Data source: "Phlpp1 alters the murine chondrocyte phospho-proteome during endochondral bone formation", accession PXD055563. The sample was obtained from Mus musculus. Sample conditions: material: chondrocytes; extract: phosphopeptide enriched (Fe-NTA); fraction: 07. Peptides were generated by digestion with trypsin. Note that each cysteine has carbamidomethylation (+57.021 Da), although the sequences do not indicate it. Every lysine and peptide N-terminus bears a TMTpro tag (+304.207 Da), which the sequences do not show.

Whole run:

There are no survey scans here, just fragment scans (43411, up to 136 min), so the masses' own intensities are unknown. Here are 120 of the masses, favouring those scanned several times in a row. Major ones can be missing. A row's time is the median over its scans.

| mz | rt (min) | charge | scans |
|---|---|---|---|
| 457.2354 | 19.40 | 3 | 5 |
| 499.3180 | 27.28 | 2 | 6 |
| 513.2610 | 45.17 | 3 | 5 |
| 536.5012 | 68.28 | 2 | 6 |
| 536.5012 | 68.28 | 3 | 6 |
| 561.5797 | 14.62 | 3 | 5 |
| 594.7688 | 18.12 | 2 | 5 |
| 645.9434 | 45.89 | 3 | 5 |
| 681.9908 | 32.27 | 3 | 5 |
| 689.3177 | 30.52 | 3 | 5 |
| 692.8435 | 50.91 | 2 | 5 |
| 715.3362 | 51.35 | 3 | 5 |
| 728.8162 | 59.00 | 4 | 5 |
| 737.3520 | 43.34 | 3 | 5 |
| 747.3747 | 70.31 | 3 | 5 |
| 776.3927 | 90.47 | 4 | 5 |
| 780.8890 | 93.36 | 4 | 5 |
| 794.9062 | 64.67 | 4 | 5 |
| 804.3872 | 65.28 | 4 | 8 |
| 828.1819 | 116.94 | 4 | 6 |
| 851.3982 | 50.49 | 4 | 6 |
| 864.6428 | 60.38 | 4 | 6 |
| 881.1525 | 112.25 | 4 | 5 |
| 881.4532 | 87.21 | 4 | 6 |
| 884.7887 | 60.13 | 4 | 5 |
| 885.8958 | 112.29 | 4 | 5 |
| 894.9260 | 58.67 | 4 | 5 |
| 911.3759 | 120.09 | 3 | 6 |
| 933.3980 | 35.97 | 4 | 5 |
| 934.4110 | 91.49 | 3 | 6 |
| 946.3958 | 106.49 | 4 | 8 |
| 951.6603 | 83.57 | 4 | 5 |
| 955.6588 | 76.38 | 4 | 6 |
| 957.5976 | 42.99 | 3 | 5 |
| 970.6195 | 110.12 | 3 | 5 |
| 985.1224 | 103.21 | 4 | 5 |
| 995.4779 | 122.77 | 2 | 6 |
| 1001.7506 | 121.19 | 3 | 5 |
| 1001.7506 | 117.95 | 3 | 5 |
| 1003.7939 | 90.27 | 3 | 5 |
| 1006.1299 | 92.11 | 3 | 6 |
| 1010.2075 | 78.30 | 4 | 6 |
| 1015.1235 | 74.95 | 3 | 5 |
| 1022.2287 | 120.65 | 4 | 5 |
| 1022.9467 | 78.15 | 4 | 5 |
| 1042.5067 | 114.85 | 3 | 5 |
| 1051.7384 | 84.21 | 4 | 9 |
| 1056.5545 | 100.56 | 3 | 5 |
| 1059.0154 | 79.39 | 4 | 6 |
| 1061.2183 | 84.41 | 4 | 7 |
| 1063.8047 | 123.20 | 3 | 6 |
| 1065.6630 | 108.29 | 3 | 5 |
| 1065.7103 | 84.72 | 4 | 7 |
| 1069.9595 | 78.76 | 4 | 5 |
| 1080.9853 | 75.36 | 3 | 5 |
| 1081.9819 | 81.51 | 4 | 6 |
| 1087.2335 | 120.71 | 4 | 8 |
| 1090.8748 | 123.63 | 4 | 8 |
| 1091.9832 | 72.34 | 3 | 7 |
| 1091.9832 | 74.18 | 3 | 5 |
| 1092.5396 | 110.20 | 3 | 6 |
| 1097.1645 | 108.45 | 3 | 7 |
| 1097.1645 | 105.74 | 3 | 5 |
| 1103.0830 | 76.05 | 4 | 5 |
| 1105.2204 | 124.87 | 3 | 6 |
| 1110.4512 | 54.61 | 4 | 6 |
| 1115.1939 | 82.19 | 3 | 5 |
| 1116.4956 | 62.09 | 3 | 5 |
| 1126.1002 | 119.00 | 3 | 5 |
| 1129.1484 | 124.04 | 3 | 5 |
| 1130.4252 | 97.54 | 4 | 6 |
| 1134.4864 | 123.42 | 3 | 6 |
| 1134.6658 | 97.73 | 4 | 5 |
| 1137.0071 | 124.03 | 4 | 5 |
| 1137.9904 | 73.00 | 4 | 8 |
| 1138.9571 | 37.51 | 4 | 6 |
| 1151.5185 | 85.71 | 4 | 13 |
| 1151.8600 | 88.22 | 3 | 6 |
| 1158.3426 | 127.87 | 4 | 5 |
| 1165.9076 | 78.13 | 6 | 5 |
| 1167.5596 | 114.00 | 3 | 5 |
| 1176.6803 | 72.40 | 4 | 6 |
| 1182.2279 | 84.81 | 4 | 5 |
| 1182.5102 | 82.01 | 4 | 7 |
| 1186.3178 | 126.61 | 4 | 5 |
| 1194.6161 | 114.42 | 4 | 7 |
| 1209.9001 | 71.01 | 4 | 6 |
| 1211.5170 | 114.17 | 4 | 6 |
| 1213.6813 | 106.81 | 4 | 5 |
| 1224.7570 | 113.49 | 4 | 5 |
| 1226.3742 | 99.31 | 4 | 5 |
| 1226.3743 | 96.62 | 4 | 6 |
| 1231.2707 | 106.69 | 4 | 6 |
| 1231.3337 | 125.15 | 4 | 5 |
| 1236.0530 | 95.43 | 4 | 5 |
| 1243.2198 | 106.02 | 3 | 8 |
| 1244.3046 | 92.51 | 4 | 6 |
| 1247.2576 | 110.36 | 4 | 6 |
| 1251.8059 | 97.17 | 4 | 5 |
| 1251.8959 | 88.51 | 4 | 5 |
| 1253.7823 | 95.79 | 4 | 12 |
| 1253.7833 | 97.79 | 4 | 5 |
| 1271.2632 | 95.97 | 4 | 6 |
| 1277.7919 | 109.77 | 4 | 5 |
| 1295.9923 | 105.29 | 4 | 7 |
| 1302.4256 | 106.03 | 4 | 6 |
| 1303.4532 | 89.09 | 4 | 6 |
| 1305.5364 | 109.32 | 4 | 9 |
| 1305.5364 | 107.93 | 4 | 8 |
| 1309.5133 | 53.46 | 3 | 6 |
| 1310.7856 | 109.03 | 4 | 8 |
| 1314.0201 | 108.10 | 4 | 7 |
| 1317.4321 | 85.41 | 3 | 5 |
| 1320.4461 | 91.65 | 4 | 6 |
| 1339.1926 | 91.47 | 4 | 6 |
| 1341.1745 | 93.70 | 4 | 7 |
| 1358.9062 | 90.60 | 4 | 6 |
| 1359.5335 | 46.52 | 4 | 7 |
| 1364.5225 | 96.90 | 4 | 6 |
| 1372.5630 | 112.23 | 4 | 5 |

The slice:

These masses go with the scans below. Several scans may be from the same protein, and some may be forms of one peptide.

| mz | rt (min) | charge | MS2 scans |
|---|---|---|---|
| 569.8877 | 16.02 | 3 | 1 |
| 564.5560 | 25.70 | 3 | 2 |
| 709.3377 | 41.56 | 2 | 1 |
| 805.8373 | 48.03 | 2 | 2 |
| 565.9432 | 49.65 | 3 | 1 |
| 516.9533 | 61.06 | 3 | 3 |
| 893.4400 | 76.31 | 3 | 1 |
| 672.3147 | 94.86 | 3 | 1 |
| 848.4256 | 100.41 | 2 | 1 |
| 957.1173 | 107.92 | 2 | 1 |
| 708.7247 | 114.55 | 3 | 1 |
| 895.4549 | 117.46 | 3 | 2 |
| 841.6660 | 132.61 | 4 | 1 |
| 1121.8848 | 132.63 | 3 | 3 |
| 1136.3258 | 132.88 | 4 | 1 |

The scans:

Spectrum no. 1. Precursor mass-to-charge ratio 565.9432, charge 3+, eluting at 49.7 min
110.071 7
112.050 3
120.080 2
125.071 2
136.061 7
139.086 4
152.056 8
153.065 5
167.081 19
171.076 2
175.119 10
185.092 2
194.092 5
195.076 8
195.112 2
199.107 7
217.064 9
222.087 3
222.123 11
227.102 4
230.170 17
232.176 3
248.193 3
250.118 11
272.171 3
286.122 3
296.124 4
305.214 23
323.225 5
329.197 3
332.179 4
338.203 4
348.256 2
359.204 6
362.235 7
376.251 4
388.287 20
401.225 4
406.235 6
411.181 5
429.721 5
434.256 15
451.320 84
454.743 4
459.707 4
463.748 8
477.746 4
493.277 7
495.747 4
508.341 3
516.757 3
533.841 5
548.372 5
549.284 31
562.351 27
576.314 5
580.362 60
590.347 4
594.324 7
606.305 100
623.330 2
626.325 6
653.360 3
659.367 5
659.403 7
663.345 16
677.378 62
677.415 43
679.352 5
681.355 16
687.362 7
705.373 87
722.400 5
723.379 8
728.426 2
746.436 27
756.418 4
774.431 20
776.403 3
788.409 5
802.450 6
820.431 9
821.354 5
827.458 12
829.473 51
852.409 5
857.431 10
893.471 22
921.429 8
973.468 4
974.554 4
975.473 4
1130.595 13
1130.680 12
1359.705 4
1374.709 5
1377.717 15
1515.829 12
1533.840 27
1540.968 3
Suggested sequence: EDGVM(ox)S(ph)PEK, 0.99
Source protein: Reticulon-4 (Rtn4, Q99P72)
Peak labels:
internal-PE-CO	199.107
internal-PE	227.102
whole tag	305.214
b1	434.256
y1	451.320
b2	549.284
y2-H2O	562.351
y2	580.362
b3	606.305
y3-H2O	659.403
a4	677.378
y3	677.415
b4-H2O	687.362
b4	705.373
y4-H3PO4	746.436
b5-CH4SO	788.409
b5	852.409
y5-H3PO4	893.471
b6-H3PO4	921.429

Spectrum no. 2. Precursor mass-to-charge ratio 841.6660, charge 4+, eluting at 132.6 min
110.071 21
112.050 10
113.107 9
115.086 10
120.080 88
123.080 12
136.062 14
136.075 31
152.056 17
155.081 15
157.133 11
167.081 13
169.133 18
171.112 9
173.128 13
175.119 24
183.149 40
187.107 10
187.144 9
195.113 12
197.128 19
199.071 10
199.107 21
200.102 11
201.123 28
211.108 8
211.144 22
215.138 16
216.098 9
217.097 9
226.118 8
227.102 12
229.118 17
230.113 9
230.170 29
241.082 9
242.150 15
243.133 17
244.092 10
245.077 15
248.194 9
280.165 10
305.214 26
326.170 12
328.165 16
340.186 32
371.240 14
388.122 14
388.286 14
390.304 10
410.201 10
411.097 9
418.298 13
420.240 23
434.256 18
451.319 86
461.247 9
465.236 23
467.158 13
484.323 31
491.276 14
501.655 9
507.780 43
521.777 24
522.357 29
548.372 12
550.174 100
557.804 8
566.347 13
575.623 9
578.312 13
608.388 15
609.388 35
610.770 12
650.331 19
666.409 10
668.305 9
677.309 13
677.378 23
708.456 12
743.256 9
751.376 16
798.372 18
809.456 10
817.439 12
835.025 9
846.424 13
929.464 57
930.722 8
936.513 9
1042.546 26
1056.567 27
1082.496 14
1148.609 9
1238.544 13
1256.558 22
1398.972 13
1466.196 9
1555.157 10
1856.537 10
Suggested sequence: ESETFSDSS(ph)PIEIIDEFPTFVSAK, 0.40 / ESETFS(ph)DSSPIEIIDEFPTFVSAK, 0.30 / ESETFSDS(ph)SPIEIIDEFPTFVSAK, 0.15
Source protein: Reticulon-4 (Rtn4, Q99P72)
Peak labels for the first candidate:
immonium F	120.080
whole tag	305.214
b1	434.256
y1	451.319
y2	522.357
y3	609.388
b3	650.331
y4	708.456
b4	751.376
b7-H2O	1082.496
b9-H3PO4	1256.558

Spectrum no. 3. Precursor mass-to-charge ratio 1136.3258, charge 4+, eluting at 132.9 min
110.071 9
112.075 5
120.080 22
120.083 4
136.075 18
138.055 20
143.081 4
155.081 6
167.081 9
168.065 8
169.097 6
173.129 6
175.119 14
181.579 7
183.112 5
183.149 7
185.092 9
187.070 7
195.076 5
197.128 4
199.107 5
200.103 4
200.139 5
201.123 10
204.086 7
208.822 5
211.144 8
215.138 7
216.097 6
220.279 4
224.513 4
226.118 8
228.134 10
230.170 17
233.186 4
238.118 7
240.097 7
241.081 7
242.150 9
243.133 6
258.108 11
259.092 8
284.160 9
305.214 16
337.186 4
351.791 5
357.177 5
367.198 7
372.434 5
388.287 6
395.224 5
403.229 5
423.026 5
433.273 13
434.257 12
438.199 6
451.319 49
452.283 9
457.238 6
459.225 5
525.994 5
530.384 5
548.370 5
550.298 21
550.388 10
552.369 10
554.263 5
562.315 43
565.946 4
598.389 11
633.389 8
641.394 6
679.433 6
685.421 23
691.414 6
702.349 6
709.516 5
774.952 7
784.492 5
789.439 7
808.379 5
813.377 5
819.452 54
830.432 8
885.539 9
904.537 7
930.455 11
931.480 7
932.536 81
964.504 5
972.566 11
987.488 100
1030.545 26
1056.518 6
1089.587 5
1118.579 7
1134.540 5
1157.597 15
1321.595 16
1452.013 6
Suggested sequence: EQPGNTVSSGQEDFPSVLFETAASLPSLS(ph)PLSTVSFK, 0.35 / EQPGNTVS(ph)SGQEDFPSVLFETAASLPSLSPLSTVSFK, 0.20 / EQPGNTVSS(ph)GQEDFPSVLFETAASLPSLSPLSTVSFK, 0.15 / EQPGNTVSSGQEDFPSVLFETAASLPS(ph)LSPLSTVSFK, 0.10
Source protein: Reticulon-4 (Rtn4, Q99P72)
Peak labels for the first candidate:
immonium F	120.080
internal-PSV	284.160
whole tag	305.214
b1	434.257
y1	451.319
b2	562.315
y2	598.389
y3	685.421
y12-H3PO4 2+	774.952
y4	784.492
b5	830.432
y5	885.539
b6	931.480
y6	972.566
b7	1030.545

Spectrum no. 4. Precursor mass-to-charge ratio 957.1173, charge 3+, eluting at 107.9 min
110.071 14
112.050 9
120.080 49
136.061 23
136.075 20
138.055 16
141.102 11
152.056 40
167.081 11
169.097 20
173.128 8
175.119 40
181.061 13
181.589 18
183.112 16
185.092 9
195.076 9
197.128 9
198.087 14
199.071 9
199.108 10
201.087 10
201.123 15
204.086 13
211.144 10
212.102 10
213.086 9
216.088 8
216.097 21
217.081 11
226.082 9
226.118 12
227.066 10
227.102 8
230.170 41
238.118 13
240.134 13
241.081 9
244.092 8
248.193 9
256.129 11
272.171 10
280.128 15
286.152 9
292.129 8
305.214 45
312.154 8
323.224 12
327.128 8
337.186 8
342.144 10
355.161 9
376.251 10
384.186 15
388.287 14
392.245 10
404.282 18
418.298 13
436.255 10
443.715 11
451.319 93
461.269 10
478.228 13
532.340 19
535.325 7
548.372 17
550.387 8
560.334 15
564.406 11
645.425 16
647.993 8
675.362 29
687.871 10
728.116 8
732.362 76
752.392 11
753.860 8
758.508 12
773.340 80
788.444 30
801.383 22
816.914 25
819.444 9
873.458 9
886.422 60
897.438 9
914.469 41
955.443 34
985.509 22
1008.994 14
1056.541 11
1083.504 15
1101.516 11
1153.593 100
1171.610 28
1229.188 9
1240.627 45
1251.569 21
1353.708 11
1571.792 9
Suggested sequence: SS(ph)VDLSQVSMLSPAALS(ph)PASSSQR, 0.98
Source protein: Transcription factor SPT20 homolog (Supt20h, Q7TT00)
Peak labels:
y1	175.119
internal-SPA-H2O	238.118
internal-PAA	240.134
internal-SPA	256.129
y2-NH3	286.152
whole tag	305.214
b1	392.245
b2-H3PO4	461.269
b3-H3PO4	560.334
b4-H3PO4	675.362
y7	732.362
b4	773.340
b5-H3PO4	788.444
y8-H3PO4	801.383
b5	886.422
y9-H3PO4	914.469
b6-H2O	955.443
y10-H3PO4	985.509
y11-H3PO4	1056.541
b7	1101.516
y12-H3PO4	1153.593
y13-H3PO4	1240.627
y12	1251.569
y14-H3PO4	1353.708
y16-H3PO4	1571.792

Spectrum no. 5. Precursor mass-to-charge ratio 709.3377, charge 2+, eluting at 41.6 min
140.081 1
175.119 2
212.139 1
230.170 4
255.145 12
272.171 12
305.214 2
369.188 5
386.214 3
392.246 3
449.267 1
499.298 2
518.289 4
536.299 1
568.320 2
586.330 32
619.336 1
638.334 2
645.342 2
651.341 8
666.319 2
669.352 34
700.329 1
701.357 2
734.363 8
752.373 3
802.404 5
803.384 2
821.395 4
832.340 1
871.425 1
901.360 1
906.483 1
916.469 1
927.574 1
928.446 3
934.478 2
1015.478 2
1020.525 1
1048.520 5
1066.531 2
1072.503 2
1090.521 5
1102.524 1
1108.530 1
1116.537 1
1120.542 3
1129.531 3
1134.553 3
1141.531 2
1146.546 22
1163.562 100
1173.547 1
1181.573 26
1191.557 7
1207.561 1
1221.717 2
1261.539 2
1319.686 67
Suggested sequence: SGS(ph)TDSLNPR, 0.85 / SGST(ph)DSLNPR, 0.10
Source protein: Conserved oligomeric Golgi complex subunit 3 (Cog3, Q8CI04)
Peak labels for the first candidate:
y1	175.119
y2-NH3	255.145
y2	272.171
whole tag	305.214
y3-NH3	369.188
y3	386.214
b1	392.246
b2	449.267
y4	499.298
b3-H3PO4	518.289
y5-H2O	568.320
y5	586.330
b4-H3PO4	619.336
prec-H2O 2+	700.329
y6	701.357
b5-H3PO4	734.363
y7	802.404
b6-H3PO4	821.395
b5	832.340
y8-H3PO4	871.425
b6-H2O	901.360
y9-H3PO4	928.446
b7-H3PO4	934.478
b8-H3PO4	1048.520

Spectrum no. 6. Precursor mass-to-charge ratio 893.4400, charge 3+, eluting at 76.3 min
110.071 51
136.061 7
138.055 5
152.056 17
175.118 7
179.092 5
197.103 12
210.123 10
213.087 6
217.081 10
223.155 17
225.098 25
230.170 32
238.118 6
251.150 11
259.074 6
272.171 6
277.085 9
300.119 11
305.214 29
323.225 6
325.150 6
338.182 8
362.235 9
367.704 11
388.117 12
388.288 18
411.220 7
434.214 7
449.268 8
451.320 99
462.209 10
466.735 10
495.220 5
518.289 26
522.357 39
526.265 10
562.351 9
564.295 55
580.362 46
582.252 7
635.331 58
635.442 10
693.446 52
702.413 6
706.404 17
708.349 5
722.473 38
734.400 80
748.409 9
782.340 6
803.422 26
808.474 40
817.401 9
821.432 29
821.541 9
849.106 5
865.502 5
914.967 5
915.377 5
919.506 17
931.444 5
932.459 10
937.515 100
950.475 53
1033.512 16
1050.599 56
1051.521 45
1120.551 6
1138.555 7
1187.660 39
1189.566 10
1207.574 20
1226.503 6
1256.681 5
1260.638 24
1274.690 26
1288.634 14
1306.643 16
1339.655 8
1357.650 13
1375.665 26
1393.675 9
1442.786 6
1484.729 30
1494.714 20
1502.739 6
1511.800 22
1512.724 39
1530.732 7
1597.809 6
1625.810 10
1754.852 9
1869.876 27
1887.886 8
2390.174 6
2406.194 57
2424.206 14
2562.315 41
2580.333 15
Suggested sequence: GSDAVSETSS(ph)VSHIEDLEK, 0.95
Source protein: Pyridoxal-dependent decarboxylase domain-containing protein 1 (Pdxdc1, Q99K01)
Peak labels:
immonium H	110.071
internal-SH-CO	197.103
internal-SE	217.081
internal-HI-CO	223.155
internal-SH	225.098
internal-HI	251.150
whole tag	305.214
internal-SHI	338.182
b1	362.235
b2	449.268
y1	451.320
internal-HIED	495.220
y2-H2O	562.351
b3	564.295
y2	580.362
b4	635.331
y3	693.446
a5	706.404
b5	734.400
b6-H2O	803.422
y4	808.474
b6	821.432
y5-H2O	919.506
b7-H2O	932.459
y5	937.515
b7	950.475
b8-H2O	1033.512
y6	1050.599
b8	1051.521
b9-H2O	1120.551
b9	1138.555
y7	1187.660
b10-H3PO4	1207.574
y8-H2O	1256.681
y8	1274.690
b11-H3PO4	1306.643
prec 2+	1339.655
b12-H3PO4	1393.675
y10-H3PO4	1442.786
b13-H3PO4	1530.732
b16-H3PO4	1887.886

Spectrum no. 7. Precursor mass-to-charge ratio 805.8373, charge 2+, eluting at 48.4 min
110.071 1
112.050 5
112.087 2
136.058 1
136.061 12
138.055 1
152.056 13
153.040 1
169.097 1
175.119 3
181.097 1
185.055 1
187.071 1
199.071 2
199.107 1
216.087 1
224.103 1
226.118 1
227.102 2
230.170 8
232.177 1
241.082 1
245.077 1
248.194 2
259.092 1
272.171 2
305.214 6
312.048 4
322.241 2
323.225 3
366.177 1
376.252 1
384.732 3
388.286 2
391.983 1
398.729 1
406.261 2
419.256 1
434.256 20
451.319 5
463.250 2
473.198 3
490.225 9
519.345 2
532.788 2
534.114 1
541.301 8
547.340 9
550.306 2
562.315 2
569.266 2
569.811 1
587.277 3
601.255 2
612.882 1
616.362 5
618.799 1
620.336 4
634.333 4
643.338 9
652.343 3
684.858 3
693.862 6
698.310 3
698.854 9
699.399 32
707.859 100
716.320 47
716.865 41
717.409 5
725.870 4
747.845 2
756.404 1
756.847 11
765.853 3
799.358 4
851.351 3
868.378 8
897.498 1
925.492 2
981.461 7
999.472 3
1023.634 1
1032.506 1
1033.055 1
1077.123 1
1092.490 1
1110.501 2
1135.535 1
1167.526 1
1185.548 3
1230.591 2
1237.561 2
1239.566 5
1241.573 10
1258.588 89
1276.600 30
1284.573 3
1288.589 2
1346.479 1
Suggested sequence: ELS(ph)T(ph)PERGEE, 0.99
Source protein: Testis-expressed protein 264 homolog (Tex264, E9Q137)
Peak labels:
immonium R-NH3	112.087
y2-H2O	259.092
whole tag	305.214
a1	406.261
b1	434.256
y4-NH3	473.198
y4	490.225
a2	519.345
b2	547.340
y5-H2O	601.255
b3-H3PO4	616.362
b8-H3PO4 2+	618.799
y6-H2O	698.310
y6	716.320
prec-H3PO4 2+	756.847
y7-H3PO4	799.358

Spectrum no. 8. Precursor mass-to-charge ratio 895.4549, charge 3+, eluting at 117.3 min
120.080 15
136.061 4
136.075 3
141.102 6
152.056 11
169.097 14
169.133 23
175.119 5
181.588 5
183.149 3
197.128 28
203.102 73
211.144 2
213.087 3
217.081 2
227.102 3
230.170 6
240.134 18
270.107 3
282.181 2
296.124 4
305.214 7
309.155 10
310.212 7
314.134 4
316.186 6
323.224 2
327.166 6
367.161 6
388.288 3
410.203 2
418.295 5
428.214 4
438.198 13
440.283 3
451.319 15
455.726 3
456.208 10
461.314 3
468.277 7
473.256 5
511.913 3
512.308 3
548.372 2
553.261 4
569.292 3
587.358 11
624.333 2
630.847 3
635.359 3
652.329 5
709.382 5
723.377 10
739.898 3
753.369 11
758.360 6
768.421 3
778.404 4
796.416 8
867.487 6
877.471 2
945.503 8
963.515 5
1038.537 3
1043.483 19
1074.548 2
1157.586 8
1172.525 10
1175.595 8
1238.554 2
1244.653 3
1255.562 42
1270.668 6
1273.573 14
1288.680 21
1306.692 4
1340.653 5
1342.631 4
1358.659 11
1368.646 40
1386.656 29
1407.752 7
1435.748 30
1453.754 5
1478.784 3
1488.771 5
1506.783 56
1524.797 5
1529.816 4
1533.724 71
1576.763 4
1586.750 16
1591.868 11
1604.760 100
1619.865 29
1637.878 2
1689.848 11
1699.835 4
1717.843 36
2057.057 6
Suggested sequence: RGSGS(ph)VDETLFALPAASEPVIPS, 0.75 / RGS(ph)GSVDETLFALPAASEPVIPS, 0.20
Source protein: Reticulon-4 (Rtn4, Q99P72)
Peak labels for the first candidate:
immonium F	120.080
internal-PA-CO	141.102
internal-PA	169.097
internal-PV-CO	169.133
internal-LP-CO	183.149
internal-PV	197.128
y2	203.102
internal-LP	211.144
internal-SE	217.081
internal-EP	227.102
internal-PAA	240.134
internal-ALP	282.181
internal-SEP-H2O	296.124
whole tag	305.214
internal-PVI	310.212
internal-SEP	314.134
y3	316.186
internal-PAAS	327.166
b6-H2O 2+	455.726
internal-PAASE	456.208
b1	461.314
b7-H3PO4 2+	473.256
y5	512.308
internal-PAASEP	553.261
b3-H2O	587.358
b11-H2O 2+	758.360
b7-H3PO4	945.503
b7	1043.483
b8-H3PO4	1074.548
b8	1172.525
b9-H3PO4	1175.595
b9-H2O	1255.562
b9	1273.573
b10-H3PO4	1288.680
a10	1358.659
b10-H2O	1368.646
b10	1386.656
b11-H3PO4	1435.748
b12-H3PO4	1506.783
b11	1533.724
a12	1576.763
b12-H2O	1586.750
b12	1604.760
b13-H3PO4	1619.865
a13	1689.848
b13-H2O	1699.835
b13	1717.843

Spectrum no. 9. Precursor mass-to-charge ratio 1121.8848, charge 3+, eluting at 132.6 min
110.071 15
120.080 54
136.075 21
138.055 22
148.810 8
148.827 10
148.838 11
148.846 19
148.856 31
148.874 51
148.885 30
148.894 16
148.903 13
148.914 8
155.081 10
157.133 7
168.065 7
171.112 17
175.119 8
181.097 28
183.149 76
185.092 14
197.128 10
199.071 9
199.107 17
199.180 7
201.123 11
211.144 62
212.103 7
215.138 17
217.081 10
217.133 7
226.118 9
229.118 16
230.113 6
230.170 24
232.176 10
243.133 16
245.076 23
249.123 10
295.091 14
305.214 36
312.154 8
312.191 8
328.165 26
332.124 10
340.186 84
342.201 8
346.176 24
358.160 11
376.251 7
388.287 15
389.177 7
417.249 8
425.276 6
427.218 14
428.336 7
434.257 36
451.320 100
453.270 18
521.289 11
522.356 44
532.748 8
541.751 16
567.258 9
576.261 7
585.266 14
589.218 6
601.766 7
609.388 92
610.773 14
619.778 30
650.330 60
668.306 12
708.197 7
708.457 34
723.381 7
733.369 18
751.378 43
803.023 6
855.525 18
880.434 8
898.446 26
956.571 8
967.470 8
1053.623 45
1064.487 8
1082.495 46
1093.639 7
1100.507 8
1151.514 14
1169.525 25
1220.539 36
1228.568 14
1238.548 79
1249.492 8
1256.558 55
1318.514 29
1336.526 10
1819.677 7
Suggested sequence: ESETFS(ph)DSSPIEIIDEFPTFVSAK, 0.80 / ESETFSDS(ph)SPIEIIDEFPTFVSAK, 0.15
Source protein: Reticulon-4 (Rtn4, Q99P72)
Peak labels for the first candidate:
immonium F	120.080
whole tag	305.214
internal-FPT-H2O	328.165
internal-PIE	340.186
internal-IID	342.201
internal-FPT	346.176
internal-IDE	358.160
internal-SPIE	427.218
b1	434.257
y1	451.320
internal-PIEI	453.270
b2	521.289
y2	522.356
y3	609.388
b3	650.330
y4	708.457
a4	723.381
b4-H2O	733.369
b4	751.378
y5	855.525
b5-H2O	880.434
b5	898.446
y6	956.571
b6-H3PO4	967.470
y7	1053.623
b7-H3PO4	1082.495
b8-H3PO4	1169.525
b8-H2O	1249.492
b9-H3PO4	1256.558
b9-H2O	1336.526

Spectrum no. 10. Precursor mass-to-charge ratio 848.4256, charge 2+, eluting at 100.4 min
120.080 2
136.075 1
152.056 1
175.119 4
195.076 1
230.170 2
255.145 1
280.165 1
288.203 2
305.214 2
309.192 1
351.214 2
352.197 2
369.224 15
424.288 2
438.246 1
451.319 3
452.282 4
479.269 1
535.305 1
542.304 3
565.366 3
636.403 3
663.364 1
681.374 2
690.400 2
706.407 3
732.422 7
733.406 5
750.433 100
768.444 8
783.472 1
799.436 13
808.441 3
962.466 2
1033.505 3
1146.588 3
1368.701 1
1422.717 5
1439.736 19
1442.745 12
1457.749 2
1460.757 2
Suggested sequence: FIAFSGEGQS(ph)LR, 0.85 / FIAFS(ph)GEGQSLR, 0.15
Source protein: Ubiquitin recognition factor in ER-associated degradation protein 1 (Ufd1, P70362)
Peak labels for the first candidate:
immonium F	120.080
y1	175.119
y2	288.203
whole tag	305.214
a1	424.288
b1	452.282
y5-H3PO4	542.304
b2	565.366
b3	636.403
b4	783.472
prec-H3PO4 2+	799.436
y9-H3PO4	962.466
y10-H3PO4	1033.505
y11-H3PO4	1146.588

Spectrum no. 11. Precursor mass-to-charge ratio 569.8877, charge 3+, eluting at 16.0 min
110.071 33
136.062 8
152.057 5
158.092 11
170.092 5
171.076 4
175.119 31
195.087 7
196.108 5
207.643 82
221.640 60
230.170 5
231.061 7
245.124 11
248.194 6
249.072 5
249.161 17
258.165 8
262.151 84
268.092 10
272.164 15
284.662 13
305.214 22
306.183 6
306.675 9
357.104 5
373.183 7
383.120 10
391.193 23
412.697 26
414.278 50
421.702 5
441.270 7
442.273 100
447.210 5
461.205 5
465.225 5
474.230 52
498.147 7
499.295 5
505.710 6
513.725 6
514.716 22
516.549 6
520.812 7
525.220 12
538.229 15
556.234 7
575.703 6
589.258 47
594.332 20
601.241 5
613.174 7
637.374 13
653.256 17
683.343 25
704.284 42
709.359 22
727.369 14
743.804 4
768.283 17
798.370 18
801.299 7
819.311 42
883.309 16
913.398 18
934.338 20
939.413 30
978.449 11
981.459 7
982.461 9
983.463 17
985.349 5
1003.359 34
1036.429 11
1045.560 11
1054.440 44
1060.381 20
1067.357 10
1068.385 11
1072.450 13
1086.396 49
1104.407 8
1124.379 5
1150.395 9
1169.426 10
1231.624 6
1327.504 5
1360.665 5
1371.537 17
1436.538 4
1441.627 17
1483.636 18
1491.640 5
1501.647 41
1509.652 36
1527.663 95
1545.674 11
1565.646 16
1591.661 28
Suggested sequence: HTS(ph)DDDDM(ox)ESR, 0.98
Source protein: INO80 complex subunit D (Ino80d, Q66JY2)
Peak labels:
immonium H	110.071
y1-NH3	158.092
y1	175.119
b1 2+	221.640
y2-NH3	245.124
y2	262.151
b2 2+	272.164
whole tag	305.214
b3-H3PO4 2+	306.675
y3-H2O	373.183
y3	391.193
a1	414.278
b5-H3PO4 2+	421.702
b1	442.273
y4-CH4SO	474.230
y4	538.229
y5-CH4SO	589.258
y5	653.256
y6-CH4SO	704.284
b4-H3PO4	727.369
y6	768.283
y7-CH4SO	819.311
y7	883.309
y8-CH4SO	934.338
y9-H3PO4	1067.357
b7-H3PO4	1072.450

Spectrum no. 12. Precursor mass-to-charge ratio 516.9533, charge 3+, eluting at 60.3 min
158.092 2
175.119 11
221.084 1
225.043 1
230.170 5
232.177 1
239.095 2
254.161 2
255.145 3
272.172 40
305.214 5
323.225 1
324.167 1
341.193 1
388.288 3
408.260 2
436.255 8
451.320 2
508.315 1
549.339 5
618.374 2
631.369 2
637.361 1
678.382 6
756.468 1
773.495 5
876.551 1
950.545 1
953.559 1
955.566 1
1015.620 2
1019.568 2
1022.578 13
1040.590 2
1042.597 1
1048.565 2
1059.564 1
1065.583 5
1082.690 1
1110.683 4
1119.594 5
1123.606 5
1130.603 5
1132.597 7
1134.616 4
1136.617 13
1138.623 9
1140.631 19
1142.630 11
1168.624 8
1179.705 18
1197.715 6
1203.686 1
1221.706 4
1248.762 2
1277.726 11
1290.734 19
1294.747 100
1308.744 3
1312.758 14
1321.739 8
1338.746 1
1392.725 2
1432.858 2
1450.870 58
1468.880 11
Suggested sequence: MLEKS(ph)PR, 0.99
Source protein: Pyridoxal-dependent decarboxylase domain-containing protein 1 (Pdxdc1, Q99K01)
Peak labels:
y1-NH3	158.092
y1	175.119
y2-H2O	254.161
y2-NH3	255.145
y2	272.172
whole tag	305.214
y3-H3PO4	341.193
a1	408.260
b1	436.255
y6-H3PO4 2+	508.315
b2	549.339
b3	678.382
y4-H3PO4	773.495
y6-H3PO4	1015.620
a4	1082.690
b4	1110.683
b5-H3PO4	1179.705

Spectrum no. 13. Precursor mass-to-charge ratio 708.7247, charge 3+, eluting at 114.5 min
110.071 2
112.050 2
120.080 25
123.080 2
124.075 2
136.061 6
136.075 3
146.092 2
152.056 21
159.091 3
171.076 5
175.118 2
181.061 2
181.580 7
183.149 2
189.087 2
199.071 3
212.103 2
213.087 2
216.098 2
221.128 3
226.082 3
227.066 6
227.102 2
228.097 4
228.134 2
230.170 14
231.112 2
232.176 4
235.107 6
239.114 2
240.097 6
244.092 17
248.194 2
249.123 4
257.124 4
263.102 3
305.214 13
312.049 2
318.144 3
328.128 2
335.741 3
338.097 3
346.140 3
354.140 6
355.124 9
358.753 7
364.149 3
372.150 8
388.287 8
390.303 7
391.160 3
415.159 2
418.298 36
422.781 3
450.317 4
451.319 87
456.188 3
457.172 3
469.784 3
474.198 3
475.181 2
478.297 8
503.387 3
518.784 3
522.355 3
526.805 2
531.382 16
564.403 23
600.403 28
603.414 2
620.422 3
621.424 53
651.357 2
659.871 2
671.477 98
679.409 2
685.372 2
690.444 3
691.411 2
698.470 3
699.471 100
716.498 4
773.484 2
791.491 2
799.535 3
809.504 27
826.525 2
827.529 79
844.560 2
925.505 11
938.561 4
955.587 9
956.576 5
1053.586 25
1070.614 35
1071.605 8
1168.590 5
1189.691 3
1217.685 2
Suggested sequence: LLS(ph)VQQDFTSGLK, 0.99
Source protein: Dysbindin (Dtnbp1, Q91WZ8)
Peak labels:
immonium F	120.080
internal-TS-H2O	171.076
internal-TS	189.087
internal-QD-CO	216.098
internal-FT-CO	221.128
internal-VQ	228.134
internal-FT-H2O	231.112
internal-DF-CO	235.107
internal-QD	244.092
internal-FT	249.123
internal-QQ	257.124
internal-DF	263.102
whole tag	305.214
internal-DFT-H2O	346.140
internal-DFT	364.149
internal-QQD	372.150
a1	390.303
internal-QDF	391.160
b1	418.298
y1	451.319
y6-H2O 2+	469.784
a2	503.387
b2	531.382
y2	564.403
b3-H3PO4	600.403
y3-H2O	603.414
y3	621.424
y4-H2O	690.444
b4-H3PO4	699.471
y5-H2O	791.491
y5	809.504
b5-H3PO4	827.529
b5	925.505
y6-H2O	938.561
b6-H3PO4	955.587
y6	956.576
b7-H3PO4	1070.614
y7	1071.605
b7	1168.590
b8-H3PO4	1217.685

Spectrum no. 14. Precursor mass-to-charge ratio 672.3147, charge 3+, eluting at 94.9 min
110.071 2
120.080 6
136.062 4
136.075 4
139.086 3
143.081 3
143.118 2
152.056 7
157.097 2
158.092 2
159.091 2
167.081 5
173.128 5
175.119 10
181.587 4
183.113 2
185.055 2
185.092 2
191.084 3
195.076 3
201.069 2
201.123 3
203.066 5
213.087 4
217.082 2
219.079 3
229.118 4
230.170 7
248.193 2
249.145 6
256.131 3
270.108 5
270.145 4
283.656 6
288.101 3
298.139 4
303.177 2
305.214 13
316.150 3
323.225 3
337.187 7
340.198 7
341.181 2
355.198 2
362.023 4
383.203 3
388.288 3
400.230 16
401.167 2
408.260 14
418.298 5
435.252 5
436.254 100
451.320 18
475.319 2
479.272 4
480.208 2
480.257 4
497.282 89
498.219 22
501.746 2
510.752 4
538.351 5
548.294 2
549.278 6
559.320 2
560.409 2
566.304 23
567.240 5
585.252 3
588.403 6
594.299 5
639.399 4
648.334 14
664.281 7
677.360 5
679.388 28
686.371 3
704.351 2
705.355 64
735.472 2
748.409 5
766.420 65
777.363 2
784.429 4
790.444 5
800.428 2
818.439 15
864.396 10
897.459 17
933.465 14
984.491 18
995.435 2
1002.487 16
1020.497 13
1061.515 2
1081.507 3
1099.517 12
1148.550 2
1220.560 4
Suggested sequence: MPN(deam)GLDSMSLS(ph)PPGAR, 0.90
Source protein: INO80 complex subunit D (Ino80d, Q66JY2)
Peak labels:
y1-NH3	158.092
internal-SL-CO	173.128
y1	175.119
internal-SL-H2O	183.113
internal-DS-H2O	185.055
internal-PN(deam)-CO	185.092
internal-SM-CO	191.084
internal-SM-H2O	201.069
internal-SL	201.123
internal-DS	203.066
internal-PN(deam)	213.087
internal-SM	219.079
internal-LD	229.118
y5 2+	249.145
internal-PN(deam)G	270.108
y6-H3PO4 2+	283.656
internal-LDS-H2O	298.139
y3	303.177
whole tag	305.214
internal-LDS	316.150
y7-H3PO4 2+	340.198
y4-NH3	383.203
y4	400.230
internal-N(deam)GLD	401.167
a1	408.260
b1	436.254
y5-NH3	480.257
y5	497.282
y9 2+	498.219
y6-H3PO4	566.304
internal-PN(deam)GLDS	585.252
b3	648.334
y6	664.281
a4	677.360
y7-H3PO4	679.388
b4	705.355
y8-H3PO4	766.420
y7	777.363
a5	790.444
b5-H2O	800.428
b5	818.439
y8	864.396
y9-H3PO4	897.459
b6	933.465
y10-H3PO4	984.491
y9	995.435
b7-H2O	1002.487
b7	1020.497
y11-H3PO4	1099.517
b9-H2O	1220.560

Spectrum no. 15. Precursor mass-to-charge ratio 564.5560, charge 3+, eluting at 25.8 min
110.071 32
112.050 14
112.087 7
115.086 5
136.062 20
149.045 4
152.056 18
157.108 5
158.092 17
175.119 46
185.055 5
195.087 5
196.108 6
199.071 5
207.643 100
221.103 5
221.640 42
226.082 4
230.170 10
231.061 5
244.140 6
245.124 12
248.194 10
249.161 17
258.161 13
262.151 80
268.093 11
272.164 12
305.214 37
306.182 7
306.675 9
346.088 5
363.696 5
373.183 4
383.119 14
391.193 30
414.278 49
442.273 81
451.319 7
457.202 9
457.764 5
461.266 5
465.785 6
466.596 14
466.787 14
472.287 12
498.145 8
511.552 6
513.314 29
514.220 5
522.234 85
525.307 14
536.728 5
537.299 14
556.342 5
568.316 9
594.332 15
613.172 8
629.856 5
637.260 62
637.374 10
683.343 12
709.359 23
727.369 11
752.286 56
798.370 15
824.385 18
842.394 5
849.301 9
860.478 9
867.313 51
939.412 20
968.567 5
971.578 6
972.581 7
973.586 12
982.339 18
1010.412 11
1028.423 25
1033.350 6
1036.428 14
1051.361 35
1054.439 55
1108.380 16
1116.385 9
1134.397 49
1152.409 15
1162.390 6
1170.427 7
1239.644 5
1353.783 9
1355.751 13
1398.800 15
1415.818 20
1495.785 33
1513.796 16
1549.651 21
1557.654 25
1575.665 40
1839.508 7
Relative to scan 11, the neutral mass is about 16.00 Da lighter. The peaks in common include that scan's b1, b1 2+, b2 2+, y1, y2 and y3. Moved by the same mass: that scan's y4 to 522.234, y5 to 637.260, y6 to 752.286, y7 to 867.313.
Suggested sequence: HTS(ph)DDDDMESR, 0.98
Source protein: INO80 complex subunit D (Ino80d, Q66JY2)
Peak labels:
immonium H	110.071
immonium R-NH3	112.087
y1-H2O	157.108
y1-NH3	158.092
y1	175.119
b1 2+	221.640
internal-DD	231.061
y2-H2O	244.140
y2-NH3	245.124
y2	262.151
b2 2+	272.164
whole tag	305.214
b3-H3PO4 2+	306.675
internal-DDD	346.088
y3-H2O	373.183
y3	391.193
a1	414.278
b1	442.273
y4	522.234
b2-H2O	525.307
b7-H3PO4 2+	536.728
y5	637.260
b4-H3PO4	727.369
y6	752.286
b5-H3PO4	842.394
y7-H2O	849.301
y7	867.313
y8	982.339
y9-H3PO4	1051.361
b7-H2O	1152.409
b7	1170.427

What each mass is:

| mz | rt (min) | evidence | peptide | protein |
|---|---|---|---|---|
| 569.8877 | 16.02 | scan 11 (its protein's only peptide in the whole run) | HTS(ph)DDDDM(ox)ESR | Ino80d (rests on one peptide) |
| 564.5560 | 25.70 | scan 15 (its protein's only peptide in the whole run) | HTS(ph)DDDDMESR | Ino80d (rests on one peptide) |
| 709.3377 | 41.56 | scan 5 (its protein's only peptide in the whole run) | SGS(ph)TDSLNPR (site uncertain) | Cog3 (rests on one peptide) |
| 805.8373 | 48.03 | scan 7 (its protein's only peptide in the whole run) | ELS(ph)T(ph)PERGEE | Tex264 (rests on one peptide) |
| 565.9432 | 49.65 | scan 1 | EDGVM(ox)S(ph)PEK | Rtn4 |
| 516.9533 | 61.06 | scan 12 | MLEKS(ph)PR | Pdxdc1 |
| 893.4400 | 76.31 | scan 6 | GSDAVSETSS(ph)VSHIEDLEK | Pdxdc1 |
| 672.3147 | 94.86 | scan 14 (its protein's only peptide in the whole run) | MPN(deam)GLDSMSLS(ph)PPGAR | Ino80d (rests on one peptide) |
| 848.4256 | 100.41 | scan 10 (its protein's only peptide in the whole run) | FIAFSGEGQS(ph)LR (site uncertain) | Ufd1 (rests on one peptide) |
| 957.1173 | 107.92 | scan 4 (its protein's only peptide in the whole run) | SS(ph)VDLSQVSMLSPAALS(ph)PASSSQR | Supt20h (rests on one peptide) |
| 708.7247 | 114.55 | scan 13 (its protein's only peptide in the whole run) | LLS(ph)VQQDFTSGLK | Dtnbp1 (rests on one peptide) |
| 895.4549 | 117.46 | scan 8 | RGSGS(ph)VDETLFALPAASEPVIPS (site uncertain) | Rtn4 |
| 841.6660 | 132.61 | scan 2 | ESETFSDSS(ph)PIEIIDEFPTFVSAK (site uncertain) | Rtn4 |
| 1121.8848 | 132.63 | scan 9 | ESETFS(ph)DSSPIEIIDEFPTFVSAK (site uncertain) | Rtn4 |
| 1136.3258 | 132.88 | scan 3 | EQPGNTVSSGQEDFPSVLFETAASLPSLS(ph)PLSTVSFK (site uncertain) | Rtn4 |

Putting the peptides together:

- Scans 1, 2, 3, 8 and 9: 4 peptides of Reticulon-4 (Rtn4, Q99P72). These scans cover residues 163-185, 195-231, 339-347 and 831-854 of its 1162 residues.
- Scans 6 and 12: 2 peptides of Pyridoxal-dependent decarboxylase domain-containing protein 1 (Pdxdc1, Q99K01). These scans cover residues 26-32 and 713-731 of its 787 residues.
- Scans 11, 14 and 15: 2 peptides of INO80 complex subunit D (Ino80d, Q66JY2). These scans cover residues 122-137 and 352-362 of its 1021 residues.